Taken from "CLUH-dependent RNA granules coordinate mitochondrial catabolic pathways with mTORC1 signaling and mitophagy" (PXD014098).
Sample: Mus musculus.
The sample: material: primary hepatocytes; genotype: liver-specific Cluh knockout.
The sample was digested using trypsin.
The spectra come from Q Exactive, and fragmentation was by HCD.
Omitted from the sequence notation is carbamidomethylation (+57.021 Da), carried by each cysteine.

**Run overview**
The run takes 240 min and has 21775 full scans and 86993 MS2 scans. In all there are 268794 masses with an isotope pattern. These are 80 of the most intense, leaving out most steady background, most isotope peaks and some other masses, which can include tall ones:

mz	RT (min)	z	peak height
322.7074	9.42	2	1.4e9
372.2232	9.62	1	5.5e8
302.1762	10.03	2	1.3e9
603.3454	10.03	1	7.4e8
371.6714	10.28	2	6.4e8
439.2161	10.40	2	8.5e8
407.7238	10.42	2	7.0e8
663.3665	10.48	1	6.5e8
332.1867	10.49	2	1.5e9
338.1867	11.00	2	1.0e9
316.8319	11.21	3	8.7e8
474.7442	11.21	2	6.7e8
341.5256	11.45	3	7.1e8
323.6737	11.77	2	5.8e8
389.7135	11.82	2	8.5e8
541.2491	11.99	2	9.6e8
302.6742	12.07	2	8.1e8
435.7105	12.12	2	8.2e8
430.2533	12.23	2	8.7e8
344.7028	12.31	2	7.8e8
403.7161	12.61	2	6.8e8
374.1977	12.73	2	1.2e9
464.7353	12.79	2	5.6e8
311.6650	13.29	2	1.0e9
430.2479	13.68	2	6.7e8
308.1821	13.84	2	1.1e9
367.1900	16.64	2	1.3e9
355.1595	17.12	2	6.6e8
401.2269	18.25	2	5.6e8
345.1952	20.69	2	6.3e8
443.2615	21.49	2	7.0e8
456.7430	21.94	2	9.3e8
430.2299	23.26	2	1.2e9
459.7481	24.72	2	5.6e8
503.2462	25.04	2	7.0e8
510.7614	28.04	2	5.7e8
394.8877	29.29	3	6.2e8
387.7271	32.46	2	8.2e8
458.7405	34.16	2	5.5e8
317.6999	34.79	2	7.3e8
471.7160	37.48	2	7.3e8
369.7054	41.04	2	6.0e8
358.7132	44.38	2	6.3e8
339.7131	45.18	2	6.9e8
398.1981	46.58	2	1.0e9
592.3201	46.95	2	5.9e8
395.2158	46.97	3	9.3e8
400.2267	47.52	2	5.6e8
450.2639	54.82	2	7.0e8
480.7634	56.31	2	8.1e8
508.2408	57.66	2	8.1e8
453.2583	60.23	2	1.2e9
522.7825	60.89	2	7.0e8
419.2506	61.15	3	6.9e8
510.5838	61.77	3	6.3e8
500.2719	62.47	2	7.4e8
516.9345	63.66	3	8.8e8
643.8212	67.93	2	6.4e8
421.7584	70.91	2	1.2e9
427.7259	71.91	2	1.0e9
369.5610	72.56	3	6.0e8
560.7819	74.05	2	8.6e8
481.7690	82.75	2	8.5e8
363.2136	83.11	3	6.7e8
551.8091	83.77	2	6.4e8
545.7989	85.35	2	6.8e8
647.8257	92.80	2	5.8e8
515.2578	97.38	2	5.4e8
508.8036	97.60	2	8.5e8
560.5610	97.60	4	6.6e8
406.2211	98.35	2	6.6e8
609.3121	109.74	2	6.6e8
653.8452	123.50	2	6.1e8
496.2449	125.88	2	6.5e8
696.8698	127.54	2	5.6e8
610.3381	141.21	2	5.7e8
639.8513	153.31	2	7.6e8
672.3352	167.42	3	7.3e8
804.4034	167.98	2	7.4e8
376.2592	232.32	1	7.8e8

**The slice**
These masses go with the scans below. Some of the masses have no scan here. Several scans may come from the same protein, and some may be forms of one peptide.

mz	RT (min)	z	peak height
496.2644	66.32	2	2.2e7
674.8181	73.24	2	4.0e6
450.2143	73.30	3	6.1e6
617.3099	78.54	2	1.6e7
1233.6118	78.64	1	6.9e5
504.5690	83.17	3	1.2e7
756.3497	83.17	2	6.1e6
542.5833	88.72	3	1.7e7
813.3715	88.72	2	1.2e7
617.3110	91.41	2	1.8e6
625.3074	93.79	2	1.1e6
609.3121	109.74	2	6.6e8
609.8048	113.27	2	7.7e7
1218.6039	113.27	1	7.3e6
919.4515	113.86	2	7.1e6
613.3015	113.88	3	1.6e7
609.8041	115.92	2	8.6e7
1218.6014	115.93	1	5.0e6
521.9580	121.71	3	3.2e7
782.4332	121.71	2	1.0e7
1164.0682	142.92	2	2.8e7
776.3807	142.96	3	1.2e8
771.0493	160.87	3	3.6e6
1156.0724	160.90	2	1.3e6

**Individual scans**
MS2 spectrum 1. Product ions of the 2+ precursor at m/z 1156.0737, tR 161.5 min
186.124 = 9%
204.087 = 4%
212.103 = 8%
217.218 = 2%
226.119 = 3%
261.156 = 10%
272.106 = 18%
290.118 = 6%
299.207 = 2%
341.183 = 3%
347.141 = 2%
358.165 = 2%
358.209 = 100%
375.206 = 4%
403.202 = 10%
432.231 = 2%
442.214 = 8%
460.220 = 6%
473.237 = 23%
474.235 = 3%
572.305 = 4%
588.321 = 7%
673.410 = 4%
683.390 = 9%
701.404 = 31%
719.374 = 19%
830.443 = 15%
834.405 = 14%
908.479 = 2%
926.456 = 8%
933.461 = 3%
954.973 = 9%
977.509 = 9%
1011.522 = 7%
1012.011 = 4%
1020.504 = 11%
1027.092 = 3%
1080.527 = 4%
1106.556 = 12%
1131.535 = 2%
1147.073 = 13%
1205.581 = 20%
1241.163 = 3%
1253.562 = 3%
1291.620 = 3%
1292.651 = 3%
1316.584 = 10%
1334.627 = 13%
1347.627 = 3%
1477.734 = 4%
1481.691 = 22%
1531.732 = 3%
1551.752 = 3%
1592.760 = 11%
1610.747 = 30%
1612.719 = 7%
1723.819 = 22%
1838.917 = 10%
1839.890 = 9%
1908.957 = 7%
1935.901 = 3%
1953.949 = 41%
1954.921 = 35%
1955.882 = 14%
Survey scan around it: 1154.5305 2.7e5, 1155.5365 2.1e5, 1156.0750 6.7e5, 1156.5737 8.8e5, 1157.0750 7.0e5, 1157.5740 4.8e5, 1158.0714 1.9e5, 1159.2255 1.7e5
Leading candidate: GTMLGKIEFEGQSVDFVDPNK, confident
From: Carbamoyl-phosphate synthase [ammonia], mitochondrial (Cps1, Q8C196)
Peak labels: y2 at 261.16, y3 at 358.21, y4 at 473.24, y5 at 572.31, y6 at 719.37, y7 at 834.41, y8 at 933.46, y9 at 1020.50, y11 at 1205.58, y12 at 1334.63, y13 at 1481.69, y14 at 1610.75, y15 at 1723.82, y16++ at 926.46, y17 at 1908.96, y17++ at 954.97, y18++ at 1011.52, b3 at 290.12, b4 at 403.20, b5 at 460.22, b6 at 588.32, b7 at 701.40, b8 at 830.44, b9 at 977.51, b10 at 1106.56, b12 at 1291.62, b14 at 1477.73, b15 at 1592.76, b17 at 1838.92, b18 at 1953.95, y3-NH3 at 341.18, y10-NH3 at 1131.54, b3-H2O at 272.11, b5-H2O at 442.21, b7-H2O at 683.39, b18-H2O at 1935.90, a4 at 375.21, a5 at 432.23, a7 at 673.41, precursor-H2O++ at 1147.07, internal GK at 186.12, internal PN at 212.10, internal LGK at 299.21

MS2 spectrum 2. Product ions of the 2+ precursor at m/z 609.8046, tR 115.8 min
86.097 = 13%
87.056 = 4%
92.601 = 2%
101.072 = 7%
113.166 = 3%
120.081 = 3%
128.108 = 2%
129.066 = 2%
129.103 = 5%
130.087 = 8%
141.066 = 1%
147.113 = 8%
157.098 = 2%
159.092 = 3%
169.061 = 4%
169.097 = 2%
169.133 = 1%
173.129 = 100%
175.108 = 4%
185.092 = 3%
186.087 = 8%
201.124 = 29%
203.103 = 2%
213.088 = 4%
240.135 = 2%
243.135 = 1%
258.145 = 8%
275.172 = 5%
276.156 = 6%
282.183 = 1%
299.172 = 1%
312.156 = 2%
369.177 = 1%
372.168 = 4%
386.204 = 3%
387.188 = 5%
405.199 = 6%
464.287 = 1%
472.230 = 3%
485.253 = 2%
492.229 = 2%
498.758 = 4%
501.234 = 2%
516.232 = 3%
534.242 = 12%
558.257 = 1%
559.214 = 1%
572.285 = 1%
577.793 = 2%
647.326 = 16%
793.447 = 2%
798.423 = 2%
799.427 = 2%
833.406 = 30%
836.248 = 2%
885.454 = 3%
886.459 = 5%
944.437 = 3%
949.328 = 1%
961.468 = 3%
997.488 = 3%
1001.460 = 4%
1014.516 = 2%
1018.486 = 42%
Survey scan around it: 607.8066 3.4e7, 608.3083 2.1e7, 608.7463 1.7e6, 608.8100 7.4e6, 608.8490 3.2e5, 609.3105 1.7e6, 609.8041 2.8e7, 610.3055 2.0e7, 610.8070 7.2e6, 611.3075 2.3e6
Leading candidate: SLGQWLQ[Deamidated]EEK, confident
From: Carbamoyl-phosphate synthase [ammonia], mitochondrial (Cps1, Q8C196)
Peak labels: y1 at 147.11, y2 at 276.16, y3 at 405.20, y4 at 534.24, y5 at 647.33, y6 at 833.41, y7 at 961.47, y8 at 1018.49, b2 at 201.12, b3 at 258.15, b4 at 386.20, b5 at 572.29, y1-H2O at 129.10, y1-NH3 at 130.09, y3-H2O at 387.19, y4-H2O at 516.23, y7-NH3 at 944.44, y7-H2O++ at 472.23, y8-NH3 at 1001.46, y8-NH3++ at 501.23, b3-H2O at 240.14, b4-NH3 at 369.18, a2 at 173.13, internal GQ at 186.09, internal LQ[Deamidated] at 243.14, internal LGQ at 299.17, internal GQW at 372.17, internal LGQW at 485.25, internal WLQ[Deamidated]E at 558.26, Imm-L/I at 86.10, Imm-Q at 101.07, Imm-W at 159.09

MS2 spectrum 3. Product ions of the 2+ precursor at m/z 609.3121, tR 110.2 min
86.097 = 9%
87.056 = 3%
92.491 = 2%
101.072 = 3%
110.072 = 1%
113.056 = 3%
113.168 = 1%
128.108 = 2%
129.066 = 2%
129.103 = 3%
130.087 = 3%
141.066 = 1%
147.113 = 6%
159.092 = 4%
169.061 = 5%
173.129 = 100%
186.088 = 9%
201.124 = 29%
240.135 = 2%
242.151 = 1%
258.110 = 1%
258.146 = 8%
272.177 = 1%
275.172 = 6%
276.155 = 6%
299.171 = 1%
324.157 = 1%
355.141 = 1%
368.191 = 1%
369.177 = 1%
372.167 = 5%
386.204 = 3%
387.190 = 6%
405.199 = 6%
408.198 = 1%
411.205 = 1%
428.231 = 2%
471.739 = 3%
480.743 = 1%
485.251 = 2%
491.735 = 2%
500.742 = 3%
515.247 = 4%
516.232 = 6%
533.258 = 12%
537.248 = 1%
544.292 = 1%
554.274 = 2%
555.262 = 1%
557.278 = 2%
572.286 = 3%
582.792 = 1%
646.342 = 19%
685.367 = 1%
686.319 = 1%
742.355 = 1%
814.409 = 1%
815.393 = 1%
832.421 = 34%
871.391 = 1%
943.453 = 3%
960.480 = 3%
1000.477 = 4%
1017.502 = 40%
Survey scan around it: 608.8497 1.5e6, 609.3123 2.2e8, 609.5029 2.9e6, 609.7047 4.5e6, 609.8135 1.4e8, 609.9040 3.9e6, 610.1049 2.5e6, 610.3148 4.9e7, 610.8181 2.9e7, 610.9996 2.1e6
Relative to scan 2, this peptide measures about 0.99 Da lighter. Shared peaks include that scan's b2, b3, b4, b5, y1, y2 and y3. Moved by the same mass: that scan's y4 to 533.26, y5 to 646.34, y6 to 832.42, y7 to 960.48, y8 to 1017.50.
Leading candidate: SLGQWLQEEK, confident
From: Carbamoyl-phosphate synthase [ammonia], mitochondrial (Cps1, Q8C196)
Peak labels: y1 at 147.11, y2 at 276.16, y3 at 405.20, y4 at 533.26, y5 at 646.34, y6 at 832.42, y7 at 960.48, y7++ at 480.74, y8 at 1017.50, b2 at 201.12, b3 at 258.15, b4 at 386.20, b5 at 572.29, b6 at 685.37, y1-H2O at 129.10, y1-NH3 at 130.09, y3-H2O at 387.19, y4-H2O at 515.25, y4-NH3 at 516.23, y6-H2O at 814.41, y6-NH3 at 815.39, y6-NH3++ at 408.20, y7-NH3 at 943.45, y7-H2O++ at 471.74, y8-NH3 at 1000.48, y8-NH3++ at 500.74, y9-NH3++ at 557.28, b3-H2O at 240.14, b4-H2O at 368.19, b4-NH3 at 369.18, b5-H2O at 554.27, b5-NH3 at 555.26, a2 at 173.13, a5 at 544.29, internal GQ at 186.09, internal LQ at 242.15, internal QE at 258.11, internal LGQ at 299.17, internal GQW at 372.17, internal QWL at 428.23, internal LGQW at 485.25, Imm-L/I at 86.10, Imm-Q at 101.07, Imm-W at 159.09

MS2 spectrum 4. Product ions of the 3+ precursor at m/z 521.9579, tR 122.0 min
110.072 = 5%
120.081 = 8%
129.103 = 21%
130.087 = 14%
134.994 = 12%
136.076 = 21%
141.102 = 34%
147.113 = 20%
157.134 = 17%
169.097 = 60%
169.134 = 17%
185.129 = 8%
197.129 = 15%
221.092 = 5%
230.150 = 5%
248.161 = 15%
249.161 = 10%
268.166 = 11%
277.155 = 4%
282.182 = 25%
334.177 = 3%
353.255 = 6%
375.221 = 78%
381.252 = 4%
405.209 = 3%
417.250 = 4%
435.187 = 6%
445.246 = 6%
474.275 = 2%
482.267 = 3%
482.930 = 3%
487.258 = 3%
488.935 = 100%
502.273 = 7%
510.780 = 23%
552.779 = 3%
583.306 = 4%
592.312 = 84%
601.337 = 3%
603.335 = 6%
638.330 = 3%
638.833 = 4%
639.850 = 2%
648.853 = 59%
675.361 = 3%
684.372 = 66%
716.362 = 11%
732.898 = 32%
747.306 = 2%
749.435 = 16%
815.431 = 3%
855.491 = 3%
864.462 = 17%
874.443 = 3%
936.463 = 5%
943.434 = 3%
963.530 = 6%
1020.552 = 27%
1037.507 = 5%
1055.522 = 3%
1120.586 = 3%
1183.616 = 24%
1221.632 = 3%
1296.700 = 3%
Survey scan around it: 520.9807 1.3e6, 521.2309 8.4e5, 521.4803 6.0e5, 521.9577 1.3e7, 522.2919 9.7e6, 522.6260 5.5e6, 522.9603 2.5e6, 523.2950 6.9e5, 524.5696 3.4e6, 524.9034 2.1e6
Leading candidate: VPAIYGVDTRMLTK, confident
From: Carbamoyl-phosphate synthase [ammonia], mitochondrial (Cps1, Q8C196)
Peak labels: y1 at 147.11, y2 at 248.16, y6 at 749.44, y6++ at 375.22, y7 at 864.46, y8 at 963.53, y8++ at 482.27, y9 at 1020.55, y9++ at 510.78, y10 at 1183.62, y10++ at 592.31, y11 at 1296.70, y11++ at 648.85, y12++ at 684.37, y13++ at 732.90, y13+++ at 488.94, b2 at 197.13, b3 at 268.17, b4 at 381.25, b6 at 601.34, b8 at 815.43, y1-H2O at 129.10, y1-NH3 at 130.09, y2-H2O at 230.15, y4-H2O at 474.28, y10-H2O++ at 583.31, y11-H2O++ at 639.85, y12-H2O++ at 675.36, a2 at 169.13, a4 at 353.26, internal PA-CO at 141.10, internal AI-CO at 157.13, internal PA at 169.10, internal AI at 185.13, internal YG at 221.09, internal IY-CO at 249.16, internal IY at 277.16, internal PAI at 282.18, internal IYG at 334.18, internal YGVD at 435.19, internal PAIY at 445.25, Imm-Y at 136.08

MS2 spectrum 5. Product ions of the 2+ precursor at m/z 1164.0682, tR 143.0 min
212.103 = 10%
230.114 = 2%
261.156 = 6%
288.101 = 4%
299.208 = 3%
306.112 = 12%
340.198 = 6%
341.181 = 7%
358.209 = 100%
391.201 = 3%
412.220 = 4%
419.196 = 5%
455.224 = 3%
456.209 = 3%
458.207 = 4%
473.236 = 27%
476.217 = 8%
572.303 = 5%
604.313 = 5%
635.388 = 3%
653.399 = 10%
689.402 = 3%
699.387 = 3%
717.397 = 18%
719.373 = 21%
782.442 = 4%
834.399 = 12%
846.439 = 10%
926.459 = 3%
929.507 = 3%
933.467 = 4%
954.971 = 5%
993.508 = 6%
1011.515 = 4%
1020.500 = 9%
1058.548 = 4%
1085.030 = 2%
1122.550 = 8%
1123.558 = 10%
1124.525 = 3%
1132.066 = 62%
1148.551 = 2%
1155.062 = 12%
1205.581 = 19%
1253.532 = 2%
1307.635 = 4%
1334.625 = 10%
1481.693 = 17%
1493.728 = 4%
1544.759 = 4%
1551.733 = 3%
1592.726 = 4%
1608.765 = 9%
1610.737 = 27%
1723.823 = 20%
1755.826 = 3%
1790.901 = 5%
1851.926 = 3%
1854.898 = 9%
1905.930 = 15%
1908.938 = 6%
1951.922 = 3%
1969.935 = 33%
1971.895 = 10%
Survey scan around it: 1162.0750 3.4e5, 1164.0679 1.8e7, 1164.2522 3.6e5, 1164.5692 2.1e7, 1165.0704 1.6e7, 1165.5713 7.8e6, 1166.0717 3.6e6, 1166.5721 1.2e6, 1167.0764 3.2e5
Compared with scan 1, the neutral mass is about 15.99 Da heavier. Recurring here: scan 1's y12, y13, y14, y15, y16++, y17, y17++ and y18++. Shifted by that mass: scan 1's b3 to 306.11, b4 to 419.20, b5 to 476.22, b6 to 604.31, b7 to 717.40.
Leading candidate: GTM[Oxidation]LGKIEFEGQSVDFVDPNK, confident
From: Carbamoyl-phosphate synthase [ammonia], mitochondrial (Cps1, Q8C196)
Peak labels: y2 at 261.16, y3 at 358.21, y4 at 473.24, y5 at 572.30, y6 at 719.37, y7 at 834.40, y8 at 933.47, y9 at 1020.50, y10 at 1148.55, y11 at 1205.58, y12 at 1334.63, y13 at 1481.69, y14 at 1610.74, y15 at 1723.82, y16 at 1851.93, y16++ at 926.46, y17 at 1908.94, y17++ at 954.97, y18++ at 1011.52, y19++ at 1085.03, b3 at 306.11, b4 at 419.20, b5 at 476.22, b6 at 604.31, b7 at 717.40, b8 at 846.44, b9 at 993.51, b10 at 1122.55, b12 at 1307.64, b14 at 1493.73, b15 at 1608.77, b16 at 1755.83, b17 at 1854.90, b18 at 1969.94, y3-H2O at 340.20, y3-NH3 at 341.18, y4-H2O at 455.22, y4-NH3 at 456.21, y14-H2O at 1592.73, b3-H2O at 288.10, b5-CH4SO at 412.22, b5-H2O at 458.21, b7-CH4SO at 653.40, b7-H2O at 699.39, b8-CH4SO at 782.44, b9-CH4SO at 929.51, b10-CH4SO at 1058.55, b15-CH4SO at 1544.76, b17-CH4SO at 1790.90, b18-CH4SO at 1905.93, b18-H2O at 1951.92, a4 at 391.20, a7 at 689.40, precursor-CH4SO++ at 1132.07, precursor-H2O++ at 1155.06, internal PN at 212.10, internal LGK at 299.21, b10 iso1 at 1123.56

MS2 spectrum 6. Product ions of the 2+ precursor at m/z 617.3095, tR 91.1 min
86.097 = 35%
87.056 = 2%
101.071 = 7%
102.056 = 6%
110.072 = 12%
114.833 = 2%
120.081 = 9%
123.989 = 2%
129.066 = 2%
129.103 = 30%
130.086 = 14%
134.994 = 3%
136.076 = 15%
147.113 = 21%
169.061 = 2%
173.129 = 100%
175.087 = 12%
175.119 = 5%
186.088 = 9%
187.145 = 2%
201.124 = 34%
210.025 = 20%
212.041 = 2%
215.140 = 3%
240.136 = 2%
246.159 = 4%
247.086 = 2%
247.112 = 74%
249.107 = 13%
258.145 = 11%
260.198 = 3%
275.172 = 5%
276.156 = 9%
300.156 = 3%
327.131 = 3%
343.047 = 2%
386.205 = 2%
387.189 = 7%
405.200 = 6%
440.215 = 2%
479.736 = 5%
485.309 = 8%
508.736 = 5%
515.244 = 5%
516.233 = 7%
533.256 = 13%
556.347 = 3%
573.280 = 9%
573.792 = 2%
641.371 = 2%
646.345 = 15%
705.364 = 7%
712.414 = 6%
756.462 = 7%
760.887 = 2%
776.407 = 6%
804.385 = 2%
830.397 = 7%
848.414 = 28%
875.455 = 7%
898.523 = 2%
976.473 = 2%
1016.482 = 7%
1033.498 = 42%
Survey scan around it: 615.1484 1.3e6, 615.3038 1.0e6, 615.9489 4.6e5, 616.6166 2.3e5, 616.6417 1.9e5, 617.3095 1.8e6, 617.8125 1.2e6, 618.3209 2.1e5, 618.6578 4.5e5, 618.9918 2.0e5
Against scan 3, this peptide measures about 15.99 Da heavier. Recurring here: that scan's b2, b3, b4, y1, y2, y3, y4 and y5. Moved by the same mass: that scan's y6 to 848.41, y7 to 976.47, y8 to 1033.50.
Leading candidate: SLGQW[Oxidation]LQEEK, probable
From: Carbamoyl-phosphate synthase [ammonia], mitochondrial (Cps1, Q8C196)
Peak labels: y1 at 147.11, y2 at 276.16, y3 at 405.20, y4 at 533.26, y5 at 646.35, y6 at 848.41, y7 at 976.47, y8 at 1033.50, y9++ at 573.79, b2 at 201.12, b3 at 258.15, b4 at 386.21, y1-H2O at 129.10, y1-NH3 at 130.09, y3-H2O at 387.19, y4-H2O at 515.24, y4-NH3 at 516.23, y6-H2O at 830.40, y7-H2O++ at 479.74, y8-NH3 at 1016.48, y8-NH3++ at 508.74, b3-H2O at 240.14, a2 at 173.13, internal GQ at 186.09, Imm-L/I at 86.10, Imm-Q at 101.07, Imm-E at 102.06

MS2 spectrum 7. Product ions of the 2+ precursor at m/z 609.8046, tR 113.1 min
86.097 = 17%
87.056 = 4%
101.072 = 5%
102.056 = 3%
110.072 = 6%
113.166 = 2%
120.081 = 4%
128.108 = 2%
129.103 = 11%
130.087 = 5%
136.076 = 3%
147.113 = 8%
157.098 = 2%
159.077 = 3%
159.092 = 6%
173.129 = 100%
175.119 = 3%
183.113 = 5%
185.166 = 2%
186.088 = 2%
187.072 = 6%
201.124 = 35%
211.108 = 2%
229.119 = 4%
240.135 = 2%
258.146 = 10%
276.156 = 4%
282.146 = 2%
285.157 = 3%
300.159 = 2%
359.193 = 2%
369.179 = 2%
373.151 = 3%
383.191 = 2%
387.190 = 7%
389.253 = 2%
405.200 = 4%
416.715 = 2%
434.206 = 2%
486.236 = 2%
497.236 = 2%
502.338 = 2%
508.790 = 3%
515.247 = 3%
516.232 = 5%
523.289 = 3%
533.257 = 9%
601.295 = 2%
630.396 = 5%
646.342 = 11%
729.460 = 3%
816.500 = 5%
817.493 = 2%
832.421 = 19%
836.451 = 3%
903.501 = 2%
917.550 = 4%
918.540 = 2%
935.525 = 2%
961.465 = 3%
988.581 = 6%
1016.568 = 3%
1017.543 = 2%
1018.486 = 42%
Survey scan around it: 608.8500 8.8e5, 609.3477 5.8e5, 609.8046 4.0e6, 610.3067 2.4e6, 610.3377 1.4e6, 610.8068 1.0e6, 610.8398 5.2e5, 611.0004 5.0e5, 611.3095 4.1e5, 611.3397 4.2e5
Same precursor as scan 2, but 3 min earlier. A modification may sit on another residue here, which would move the fragments between the two sites. Recurring here: that scan's b2, b3, y1, y2, y3, y7 and y8.
Leading candidate: SLGQ[Deamidated]WLQEEK, confident
From: Carbamoyl-phosphate synthase [ammonia], mitochondrial (Cps1, Q8C196)
Peak labels: y1 at 147.11, y2 at 276.16, y3 at 405.20, y4 at 533.26, y5 at 646.34, y6 at 832.42, y6++ at 416.72, y7 at 961.47, y8 at 1018.49, b2 at 201.12, b3 at 258.15, b4 at 387.19, y1-H2O at 129.10, y1-NH3 at 130.09, y4-H2O at 515.25, y4-NH3 at 516.23, b2-H2O at 183.11, b3-H2O at 240.14, b4-H2O at 369.18, a2 at 173.13, a4 at 359.19, precursor-NH3++ at 601.30, internal GQ[Deamidated]-CO at 159.08, internal GQ[Deamidated] at 187.07, internal LGQ[Deamidated] at 300.16, internal GQ[Deamidated]W at 373.15, internal LGQ[Deamidated]W at 486.24, Imm-L/I at 86.10, Imm-Q at 101.07, Imm-E at 102.06, Imm-W at 159.09

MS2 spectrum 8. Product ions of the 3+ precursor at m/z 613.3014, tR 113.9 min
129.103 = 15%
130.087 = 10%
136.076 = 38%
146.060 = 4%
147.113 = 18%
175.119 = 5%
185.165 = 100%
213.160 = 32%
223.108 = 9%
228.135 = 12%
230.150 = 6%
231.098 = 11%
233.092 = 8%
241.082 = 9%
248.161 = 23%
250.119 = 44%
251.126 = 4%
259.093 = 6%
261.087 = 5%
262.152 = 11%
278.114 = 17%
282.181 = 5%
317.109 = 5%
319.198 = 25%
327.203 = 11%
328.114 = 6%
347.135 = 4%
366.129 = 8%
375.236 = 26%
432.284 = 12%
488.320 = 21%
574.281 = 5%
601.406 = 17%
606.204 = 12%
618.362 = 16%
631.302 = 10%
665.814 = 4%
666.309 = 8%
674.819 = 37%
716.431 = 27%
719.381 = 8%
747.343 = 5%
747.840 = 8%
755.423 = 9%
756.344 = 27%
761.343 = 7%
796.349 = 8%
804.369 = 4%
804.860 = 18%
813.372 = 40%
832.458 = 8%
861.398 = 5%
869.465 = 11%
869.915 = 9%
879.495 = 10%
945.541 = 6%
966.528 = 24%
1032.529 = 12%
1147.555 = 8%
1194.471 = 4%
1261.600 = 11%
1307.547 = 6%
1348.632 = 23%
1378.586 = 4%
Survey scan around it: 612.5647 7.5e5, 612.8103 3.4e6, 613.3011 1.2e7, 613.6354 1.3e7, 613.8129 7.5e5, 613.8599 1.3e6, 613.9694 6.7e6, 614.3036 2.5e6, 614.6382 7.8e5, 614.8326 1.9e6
Leading candidate: VLNYSNDYNHWLATK, confident
From: Carbamoyl-phosphate synthase [ammonia], mitochondrial (Cps1, Q8C196)
Peak labels: y1 at 147.11, y2 at 248.16, y3 at 319.20, y4 at 432.28, y5 at 618.36, y6 at 755.42, y7 at 869.47, y8 at 1032.53, y9 at 1147.56, y9++ at 574.28, y10 at 1261.60, y10++ at 631.30, y11 at 1348.63, y11++ at 674.82, y12++ at 756.34, y13++ at 813.37, y14++ at 869.92, b2 at 213.16, b3 at 327.20, y1-H2O at 129.10, y1-NH3 at 130.09, y2-H2O at 230.15, y11-H2O++ at 665.81, y11-NH3++ at 666.31, y12-H2O++ at 747.34, y12-NH3++ at 747.84, y13-H2O++ at 804.37, y13-NH3++ at 804.86, y14-NH3++ at 861.40, a2 at 185.17, internal LN at 228.14, internal NY-CO at 250.12, internal NY at 278.11, internal SND at 317.11, Imm-Y at 136.08

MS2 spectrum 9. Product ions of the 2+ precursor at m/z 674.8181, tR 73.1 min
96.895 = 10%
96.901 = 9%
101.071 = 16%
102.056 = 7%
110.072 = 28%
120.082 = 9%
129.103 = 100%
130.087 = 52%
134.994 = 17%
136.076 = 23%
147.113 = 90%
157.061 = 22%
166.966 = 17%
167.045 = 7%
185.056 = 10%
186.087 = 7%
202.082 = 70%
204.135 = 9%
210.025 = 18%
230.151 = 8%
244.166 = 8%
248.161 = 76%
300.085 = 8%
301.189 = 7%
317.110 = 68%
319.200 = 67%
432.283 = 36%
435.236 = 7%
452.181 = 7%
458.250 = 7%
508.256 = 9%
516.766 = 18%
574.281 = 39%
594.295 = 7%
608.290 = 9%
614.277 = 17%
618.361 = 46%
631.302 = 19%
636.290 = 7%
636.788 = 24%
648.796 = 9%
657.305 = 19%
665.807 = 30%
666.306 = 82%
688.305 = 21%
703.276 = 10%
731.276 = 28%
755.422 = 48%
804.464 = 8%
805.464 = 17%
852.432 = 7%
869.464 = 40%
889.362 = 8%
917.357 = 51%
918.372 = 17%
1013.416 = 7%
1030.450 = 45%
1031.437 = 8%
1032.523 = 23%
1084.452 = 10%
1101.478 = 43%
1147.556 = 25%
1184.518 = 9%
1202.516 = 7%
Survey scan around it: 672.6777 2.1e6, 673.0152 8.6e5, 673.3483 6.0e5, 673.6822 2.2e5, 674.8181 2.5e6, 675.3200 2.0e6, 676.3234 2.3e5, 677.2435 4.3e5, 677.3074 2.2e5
Relative to scan 8, this peptide measures about 489.26 Da lighter. Shared peaks include that scan's y4, y5, y6, y7, y8, y9, y9++ and y10++.
Leading candidate: SNDYNHWLATK, confident
From: Carbamoyl-phosphate synthase [ammonia], mitochondrial (Cps1, Q8C196)
Peak labels: y1 at 147.11, y2 at 248.16, y3 at 319.20, y4 at 432.28, y5 at 618.36, y6 at 755.42, y7 at 869.46, y7++ at 435.24, y8 at 1032.52, y8++ at 516.77, y9 at 1147.56, y9++ at 574.28, y10++ at 631.30, b2 at 202.08, b3 at 317.11, b6 at 731.28, b7 at 917.36, b8 at 1030.45, b9 at 1101.48, b10 at 1202.52, y1-H2O at 129.10, y1-NH3 at 130.09, y2-H2O at 230.15, y3-H2O at 301.19, y7-NH3 at 852.43, y8-NH3++ at 508.26, b2-NH3 at 185.06, b3-NH3 at 300.09, b8-NH3 at 1013.42, b9-NH3 at 1084.45, b10-H2O at 1184.52, a7 at 889.36, precursor-NH3++ at 666.31, Imm-H at 110.07, Imm-Y at 136.08

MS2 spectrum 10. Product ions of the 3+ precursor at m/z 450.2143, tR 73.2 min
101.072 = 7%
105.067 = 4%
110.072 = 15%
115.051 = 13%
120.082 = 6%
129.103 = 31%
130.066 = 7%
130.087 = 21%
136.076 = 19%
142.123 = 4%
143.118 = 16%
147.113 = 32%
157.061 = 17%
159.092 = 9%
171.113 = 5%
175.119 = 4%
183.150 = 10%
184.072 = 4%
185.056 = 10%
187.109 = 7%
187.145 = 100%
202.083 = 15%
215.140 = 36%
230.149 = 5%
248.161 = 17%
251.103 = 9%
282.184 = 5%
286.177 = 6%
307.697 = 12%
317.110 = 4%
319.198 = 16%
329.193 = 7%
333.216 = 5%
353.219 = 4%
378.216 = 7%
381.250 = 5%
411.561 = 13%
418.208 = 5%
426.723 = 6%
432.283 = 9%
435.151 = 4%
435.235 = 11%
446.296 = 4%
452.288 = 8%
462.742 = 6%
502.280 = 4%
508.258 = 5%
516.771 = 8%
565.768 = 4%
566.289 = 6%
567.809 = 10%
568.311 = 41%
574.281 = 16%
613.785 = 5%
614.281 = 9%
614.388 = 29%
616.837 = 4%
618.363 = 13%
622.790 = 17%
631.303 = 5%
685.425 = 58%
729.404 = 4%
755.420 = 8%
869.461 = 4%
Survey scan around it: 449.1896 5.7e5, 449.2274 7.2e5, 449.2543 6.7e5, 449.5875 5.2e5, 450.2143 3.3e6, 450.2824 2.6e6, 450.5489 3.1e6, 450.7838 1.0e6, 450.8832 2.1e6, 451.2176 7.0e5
The same neutral mass as scan 9, at another charge and at about the same time. Shared peaks include scan 9's y4, y5, y6, y7, y7++, y8++, y9++ and y10++.
Leading candidate: SNDYNHWLATK, confident
From: Carbamoyl-phosphate synthase [ammonia], mitochondrial (Cps1, Q8C196)
Peak labels: y1 at 147.11, y2 at 248.16, y3 at 319.20, y4 at 432.28, y5 at 618.36, y6 at 755.42, y6++ at 378.22, y7 at 869.46, y7++ at 435.24, y8++ at 516.77, y9++ at 574.28, y10++ at 631.30, b2 at 202.08, b3 at 317.11, y1-H2O at 129.10, y1-NH3 at 130.09, y2-H2O at 230.15, y7-NH3++ at 426.72, y8-NH3++ at 508.26, y9-NH3++ at 565.77, y10-NH3++ at 622.79, b2-H2O at 184.07, b2-NH3 at 185.06, internal LAT at 286.18, Imm-H at 110.07, Imm-Y at 136.08, Imm-W at 159.09

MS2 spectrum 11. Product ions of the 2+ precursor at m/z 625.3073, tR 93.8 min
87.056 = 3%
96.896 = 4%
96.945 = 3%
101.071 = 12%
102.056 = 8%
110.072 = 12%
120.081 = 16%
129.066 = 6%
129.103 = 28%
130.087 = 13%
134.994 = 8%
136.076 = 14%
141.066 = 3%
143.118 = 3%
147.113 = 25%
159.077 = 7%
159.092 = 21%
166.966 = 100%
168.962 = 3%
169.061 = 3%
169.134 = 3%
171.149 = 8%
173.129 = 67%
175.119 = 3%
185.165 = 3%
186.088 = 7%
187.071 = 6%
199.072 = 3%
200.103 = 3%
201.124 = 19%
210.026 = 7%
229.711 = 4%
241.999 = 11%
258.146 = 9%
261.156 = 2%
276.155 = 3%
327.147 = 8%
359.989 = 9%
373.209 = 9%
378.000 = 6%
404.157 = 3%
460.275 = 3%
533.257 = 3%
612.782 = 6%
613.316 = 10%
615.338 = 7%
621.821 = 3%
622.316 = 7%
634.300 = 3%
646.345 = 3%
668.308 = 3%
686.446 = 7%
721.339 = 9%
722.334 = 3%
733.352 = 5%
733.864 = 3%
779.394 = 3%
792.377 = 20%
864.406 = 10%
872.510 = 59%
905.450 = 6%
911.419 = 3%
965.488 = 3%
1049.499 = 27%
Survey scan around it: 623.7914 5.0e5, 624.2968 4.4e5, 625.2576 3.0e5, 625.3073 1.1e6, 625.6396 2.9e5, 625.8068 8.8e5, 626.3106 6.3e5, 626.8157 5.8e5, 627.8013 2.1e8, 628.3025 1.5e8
Compared with scan 3, the neutral mass is about 31.99 Da heavier. The peaks in common include scan 3's b2, b3, y1, y2, y4 and y5. Moved by the same mass: scan 3's y6 to 864.41, y8 to 1049.50.
Leading candidate: SLGQW[Dioxidation]LQEEK, probable
From: Carbamoyl-phosphate synthase [ammonia], mitochondrial (Cps1, Q8C196)
Peak labels: y1 at 147.11, y2 at 276.16, y4 at 533.26, y5 at 646.35, y6 at 864.41, y8 at 1049.50, b2 at 201.12, b3 at 258.15, y1-H2O at 129.10, y1-NH3 at 130.09, a2 at 173.13, internal GQW[Dioxidation] at 404.16, Imm-Q at 101.07, Imm-E at 102.06, Imm-W at 159.09

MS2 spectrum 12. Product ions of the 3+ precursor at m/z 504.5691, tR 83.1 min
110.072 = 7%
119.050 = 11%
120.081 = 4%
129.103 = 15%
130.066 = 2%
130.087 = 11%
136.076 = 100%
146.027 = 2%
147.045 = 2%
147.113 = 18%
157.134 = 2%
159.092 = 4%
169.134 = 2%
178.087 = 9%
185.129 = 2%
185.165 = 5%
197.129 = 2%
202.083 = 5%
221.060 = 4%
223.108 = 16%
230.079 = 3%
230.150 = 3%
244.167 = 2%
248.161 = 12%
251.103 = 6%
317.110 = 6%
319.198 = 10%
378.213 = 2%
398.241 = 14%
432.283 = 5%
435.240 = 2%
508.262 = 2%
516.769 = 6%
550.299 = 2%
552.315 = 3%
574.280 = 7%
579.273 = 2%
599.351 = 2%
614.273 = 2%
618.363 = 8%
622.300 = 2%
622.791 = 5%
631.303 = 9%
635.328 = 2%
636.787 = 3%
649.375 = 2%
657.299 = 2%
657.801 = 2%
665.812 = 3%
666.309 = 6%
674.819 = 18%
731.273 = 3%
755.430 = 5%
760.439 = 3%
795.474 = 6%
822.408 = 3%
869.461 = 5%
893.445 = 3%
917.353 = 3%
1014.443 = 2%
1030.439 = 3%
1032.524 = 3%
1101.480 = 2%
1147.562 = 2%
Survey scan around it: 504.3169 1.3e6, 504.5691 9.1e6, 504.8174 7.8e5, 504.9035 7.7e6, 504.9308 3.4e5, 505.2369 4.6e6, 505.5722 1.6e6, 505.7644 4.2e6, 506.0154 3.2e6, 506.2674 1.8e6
Compared with scan 9, this peptide measures about 163.06 Da heavier. Recurring here: that scan's y5, y7, y7++, y8, y8++, y9, y9++ and y10++.
Leading candidate: YSNDYNHWLATK, confident
From: Carbamoyl-phosphate synthase [ammonia], mitochondrial (Cps1, Q8C196)
Peak labels: y1 at 147.11, y2 at 248.16, y3 at 319.20, y4 at 432.28, y5 at 618.36, y6++ at 378.21, y7 at 869.46, y7++ at 435.24, y8 at 1032.52, y8++ at 516.77, y9 at 1147.56, y9++ at 574.28, y10++ at 631.30, y11++ at 674.82, b2 at 251.10, y1-H2O at 129.10, y1-NH3 at 130.09, y2-H2O at 230.15, y10-H2O++ at 622.30, y10-NH3++ at 622.79, y11-H2O++ at 665.81, y11-NH3++ at 666.31, a2 at 223.11, internal LA-CO at 157.13, internal LA at 185.13, internal SN at 202.08, internal ND at 230.08, internal SND at 317.11, Imm-H at 110.07, Imm-Y at 136.08, Imm-W at 159.09

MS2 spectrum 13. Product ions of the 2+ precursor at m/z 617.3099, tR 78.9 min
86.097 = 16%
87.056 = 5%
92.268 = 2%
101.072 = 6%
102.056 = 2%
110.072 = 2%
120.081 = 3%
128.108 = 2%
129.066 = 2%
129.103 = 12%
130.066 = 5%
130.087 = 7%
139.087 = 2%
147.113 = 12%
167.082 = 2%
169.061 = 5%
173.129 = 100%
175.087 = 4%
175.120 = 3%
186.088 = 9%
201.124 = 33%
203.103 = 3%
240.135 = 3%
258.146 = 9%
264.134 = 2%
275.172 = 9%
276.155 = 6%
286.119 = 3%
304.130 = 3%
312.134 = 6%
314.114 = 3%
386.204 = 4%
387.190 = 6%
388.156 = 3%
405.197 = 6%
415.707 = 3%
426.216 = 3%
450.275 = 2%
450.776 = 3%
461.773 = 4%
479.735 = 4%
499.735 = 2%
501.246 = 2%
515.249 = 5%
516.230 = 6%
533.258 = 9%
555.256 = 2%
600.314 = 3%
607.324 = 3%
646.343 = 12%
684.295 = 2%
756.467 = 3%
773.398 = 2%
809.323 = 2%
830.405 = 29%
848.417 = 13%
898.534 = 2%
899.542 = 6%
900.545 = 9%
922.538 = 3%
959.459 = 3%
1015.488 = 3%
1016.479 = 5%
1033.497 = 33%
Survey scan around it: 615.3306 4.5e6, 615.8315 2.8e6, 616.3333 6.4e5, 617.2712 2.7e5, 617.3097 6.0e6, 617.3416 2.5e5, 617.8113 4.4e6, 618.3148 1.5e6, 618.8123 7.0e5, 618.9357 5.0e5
Same precursor as scan 6, but 12 min earlier. Shared peaks include that scan's b4, y1, y2, y3, y4, y5, y6 and y8.
Leading candidate: SLGQW[Oxidation]LQEEK, probable
From: Carbamoyl-phosphate synthase [ammonia], mitochondrial (Cps1, Q8C196)
Peak labels: y1 at 147.11, y2 at 276.16, y3 at 405.20, y4 at 533.26, y5 at 646.34, y6 at 848.42, y8 at 1033.50, b2 at 201.12, b3 at 258.15, b4 at 386.20, y1-H2O at 129.10, y1-NH3 at 130.09, y3-H2O at 387.19, y4-H2O at 515.25, y4-NH3 at 516.23, y6-H2O at 830.41, y6-H2O++ at 415.71, y7-H2O++ at 479.74, y8-H2O at 1015.49, y8-NH3 at 1016.48, b3-H2O at 240.14, a2 at 173.13, internal GQ at 186.09, internal LGQW[Oxidation] at 501.25, Imm-L/I at 86.10, Imm-Q at 101.07, Imm-E at 102.06

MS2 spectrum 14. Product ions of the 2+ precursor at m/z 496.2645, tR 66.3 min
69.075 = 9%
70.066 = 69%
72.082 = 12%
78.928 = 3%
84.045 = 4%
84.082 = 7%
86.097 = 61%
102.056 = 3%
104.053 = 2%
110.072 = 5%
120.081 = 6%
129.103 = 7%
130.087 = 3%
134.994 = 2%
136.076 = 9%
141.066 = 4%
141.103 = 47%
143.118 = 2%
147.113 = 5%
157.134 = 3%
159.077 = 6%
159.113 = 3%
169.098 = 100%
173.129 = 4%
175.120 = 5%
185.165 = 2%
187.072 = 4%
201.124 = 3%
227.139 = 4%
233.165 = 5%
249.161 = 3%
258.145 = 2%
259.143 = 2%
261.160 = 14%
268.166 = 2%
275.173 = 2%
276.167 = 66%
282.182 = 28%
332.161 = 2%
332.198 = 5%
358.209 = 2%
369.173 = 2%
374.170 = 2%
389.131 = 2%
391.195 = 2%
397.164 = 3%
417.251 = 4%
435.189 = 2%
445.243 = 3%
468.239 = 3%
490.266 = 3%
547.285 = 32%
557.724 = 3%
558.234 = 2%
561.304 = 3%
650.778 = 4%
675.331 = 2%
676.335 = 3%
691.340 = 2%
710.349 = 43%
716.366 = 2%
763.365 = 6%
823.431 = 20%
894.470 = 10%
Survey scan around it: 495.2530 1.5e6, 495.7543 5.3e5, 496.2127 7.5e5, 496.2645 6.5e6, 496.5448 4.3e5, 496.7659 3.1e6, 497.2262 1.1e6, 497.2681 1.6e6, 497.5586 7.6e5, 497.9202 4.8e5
Leading candidate: PAIYGVDTR, confident
From: Carbamoyl-phosphate synthase [ammonia], mitochondrial (Cps1, Q8C196)
Peak labels: y1 at 175.12, y2 at 276.17, y3 at 391.20, y4 at 490.27, y5 at 547.29, y6 at 710.35, y7 at 823.43, y8 at 894.47, b2 at 169.10, b3 at 282.18, b4 at 445.24, b7 at 716.37, y2-NH3 at 259.14, y3-NH3 at 374.17, a2 at 141.10, a4 at 417.25, internal YGVD at 435.19, Imm-P at 70.07, Imm-V at 72.08, Imm-L/I at 86.10, Imm-Y at 136.08

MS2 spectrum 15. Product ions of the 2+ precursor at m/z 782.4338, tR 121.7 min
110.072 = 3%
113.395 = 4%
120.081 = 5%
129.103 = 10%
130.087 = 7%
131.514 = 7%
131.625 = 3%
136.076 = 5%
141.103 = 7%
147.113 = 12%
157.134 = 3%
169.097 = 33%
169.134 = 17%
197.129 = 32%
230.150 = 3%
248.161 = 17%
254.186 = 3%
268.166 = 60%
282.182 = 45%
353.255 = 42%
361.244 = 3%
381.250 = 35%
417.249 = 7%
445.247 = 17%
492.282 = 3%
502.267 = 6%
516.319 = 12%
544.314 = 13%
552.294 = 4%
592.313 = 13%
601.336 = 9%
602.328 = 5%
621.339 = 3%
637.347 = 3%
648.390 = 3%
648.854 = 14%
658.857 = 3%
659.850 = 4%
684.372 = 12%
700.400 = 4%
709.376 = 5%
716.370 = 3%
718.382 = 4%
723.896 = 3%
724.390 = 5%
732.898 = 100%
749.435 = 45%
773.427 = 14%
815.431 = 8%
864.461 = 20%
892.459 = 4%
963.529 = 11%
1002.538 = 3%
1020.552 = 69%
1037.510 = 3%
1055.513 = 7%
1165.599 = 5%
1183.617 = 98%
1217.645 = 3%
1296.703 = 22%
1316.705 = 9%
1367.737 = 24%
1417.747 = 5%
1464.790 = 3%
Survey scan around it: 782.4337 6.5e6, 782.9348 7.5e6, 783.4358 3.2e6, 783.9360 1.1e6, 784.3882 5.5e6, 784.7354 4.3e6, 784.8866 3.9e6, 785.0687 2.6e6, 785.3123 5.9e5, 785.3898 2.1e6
Same neutral mass as scan 4, at another charge and at about the same time. Shared peaks include that scan's y8, y9, y10, y10++, y11, y11++, y12++ and y13++.
Leading candidate: VPAIYGVDTRMLTK, confident
From: Carbamoyl-phosphate synthase [ammonia], mitochondrial (Cps1, Q8C196)
Peak labels: y1 at 147.11, y2 at 248.16, y3 at 361.24, y4 at 492.28, y5 at 648.39, y6 at 749.44, y7 at 864.46, y8 at 963.53, y9 at 1020.55, y10 at 1183.62, y10++ at 592.31, y11 at 1296.70, y11++ at 648.85, y12 at 1367.74, y12++ at 684.37, y13 at 1464.79, y13++ at 732.90, b2 at 197.13, b3 at 268.17, b4 at 381.25, b5 at 544.31, b6 at 601.34, b7 at 700.40, b8 at 815.43, b12 at 1316.71, b12++ at 658.86, b13 at 1417.75, b13++ at 709.38, y1-H2O at 129.10, y1-NH3 at 130.09, y2-H2O at 230.15, y9-H2O at 1002.54, y9-NH3++ at 502.27, y10-H2O at 1165.60, y13-H2O++ at 723.90, y13-NH3++ at 724.39, a2 at 169.13, a4 at 353.26, a5 at 516.32, precursor-H2O++ at 773.43, internal PA-CO at 141.10, internal PA at 169.10, internal PAI at 282.18, internal PAIY at 445.25, Imm-Y at 136.08

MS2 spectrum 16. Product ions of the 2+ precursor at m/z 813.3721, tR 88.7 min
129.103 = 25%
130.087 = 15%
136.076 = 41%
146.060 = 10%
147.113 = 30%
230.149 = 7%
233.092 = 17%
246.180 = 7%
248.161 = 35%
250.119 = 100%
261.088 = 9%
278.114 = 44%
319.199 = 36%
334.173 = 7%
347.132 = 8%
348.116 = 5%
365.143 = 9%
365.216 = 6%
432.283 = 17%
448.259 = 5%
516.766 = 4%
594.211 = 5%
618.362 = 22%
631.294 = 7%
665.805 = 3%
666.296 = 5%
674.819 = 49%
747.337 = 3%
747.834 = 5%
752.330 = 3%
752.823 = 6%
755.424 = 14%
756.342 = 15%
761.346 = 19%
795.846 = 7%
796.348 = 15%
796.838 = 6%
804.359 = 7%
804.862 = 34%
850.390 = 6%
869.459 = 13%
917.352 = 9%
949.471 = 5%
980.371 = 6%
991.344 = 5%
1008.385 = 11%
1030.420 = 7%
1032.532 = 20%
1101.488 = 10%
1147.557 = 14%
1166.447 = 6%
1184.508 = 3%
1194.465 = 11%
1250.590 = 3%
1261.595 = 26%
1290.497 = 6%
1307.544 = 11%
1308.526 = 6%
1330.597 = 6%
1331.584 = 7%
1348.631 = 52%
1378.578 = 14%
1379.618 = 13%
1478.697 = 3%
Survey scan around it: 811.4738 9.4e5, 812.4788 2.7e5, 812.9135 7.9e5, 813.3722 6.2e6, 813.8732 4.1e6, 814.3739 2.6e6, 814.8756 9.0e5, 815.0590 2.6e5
Against scan 12, the neutral mass is about 114.04 Da heavier. Shared peaks include scan 12's y4, y5, y7, y8, y8++, y9, y10++ and y11++. Shifted by that mass: scan 12's b2 to 365.14 (b3 here).
Leading candidate: NYSNDYNHWLATK, confident
From: Carbamoyl-phosphate synthase [ammonia], mitochondrial (Cps1, Q8C196)
Peak labels: y1 at 147.11, y2 at 248.16, y3 at 319.20, y4 at 432.28, y5 at 618.36, y6 at 755.42, y7 at 869.46, y8 at 1032.53, y8++ at 516.77, y9 at 1147.56, y10 at 1261.60, y10++ at 631.29, y11 at 1348.63, y11++ at 674.82, y12++ at 756.34, b2 at 278.11, b3 at 365.14, b5 at 594.21, b8 at 1008.39, b9 at 1194.47, b10 at 1307.54, b11 at 1378.58, y1-H2O at 129.10, y1-NH3 at 130.09, y2-H2O at 230.15, y11-H2O++ at 665.81, y12-H2O++ at 747.34, y12-NH3++ at 747.83, b2-NH3 at 261.09, b3-H2O at 347.13, b3-NH3 at 348.12, b8-NH3 at 991.34, a2 at 250.12, precursor-H2O++ at 804.36, precursor-NH3++ at 804.86, Imm-Y at 136.08

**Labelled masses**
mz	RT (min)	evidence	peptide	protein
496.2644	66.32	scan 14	PAIYGVDTR	Cps1
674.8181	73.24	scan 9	SNDYNHWLATK	Cps1
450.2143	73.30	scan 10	SNDYNHWLATK	Cps1
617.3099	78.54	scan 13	SLGQW[Oxidation]LQEEK	Cps1
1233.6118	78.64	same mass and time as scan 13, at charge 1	SLGQW[Oxidation]LQEEK	Cps1
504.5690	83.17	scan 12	YSNDYNHWLATK	Cps1
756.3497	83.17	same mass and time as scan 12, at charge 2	YSNDYNHWLATK	Cps1
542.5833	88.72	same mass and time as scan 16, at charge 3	NYSNDYNHWLATK	Cps1
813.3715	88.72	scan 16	NYSNDYNHWLATK	Cps1
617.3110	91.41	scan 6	SLGQW[Oxidation]LQEEK	Cps1
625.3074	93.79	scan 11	SLGQW[Dioxidation]LQEEK	Cps1
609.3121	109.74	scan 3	SLGQWLQEEK	Cps1
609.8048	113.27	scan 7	SLGQ[Deamidated]WLQEEK	Cps1
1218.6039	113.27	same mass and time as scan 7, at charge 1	SLGQ[Deamidated]WLQEEK	Cps1
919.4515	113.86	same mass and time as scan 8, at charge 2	VLNYSNDYNHWLATK	Cps1
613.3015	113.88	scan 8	VLNYSNDYNHWLATK	Cps1
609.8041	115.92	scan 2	SLGQWLQ[Deamidated]EEK	Cps1
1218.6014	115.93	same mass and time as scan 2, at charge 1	SLGQWLQ[Deamidated]EEK	Cps1
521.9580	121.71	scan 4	VPAIYGVDTRMLTK	Cps1
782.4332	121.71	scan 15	VPAIYGVDTRMLTK	Cps1
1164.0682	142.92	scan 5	GTM[Oxidation]LGKIEFEGQSVDFVDPNK	Cps1
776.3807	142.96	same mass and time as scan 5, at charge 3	GTM[Oxidation]LGKIEFEGQSVDFVDPNK	Cps1
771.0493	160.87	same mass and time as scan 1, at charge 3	GTMLGKIEFEGQSVDFVDPNK	Cps1
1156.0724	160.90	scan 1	GTMLGKIEFEGQSVDFVDPNK	Cps1

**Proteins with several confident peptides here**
- Scans 1, 2, 3, 4, 5, 6, 7, 8, 9, 10, 11, 12, 13, 14, 15 and 16: 8 peptides of Carbamoyl-phosphate synthase [ammonia], mitochondrial (Cps1, Q8C196). These scans cover residues 133-171 and 177-197 of its 1500 residues.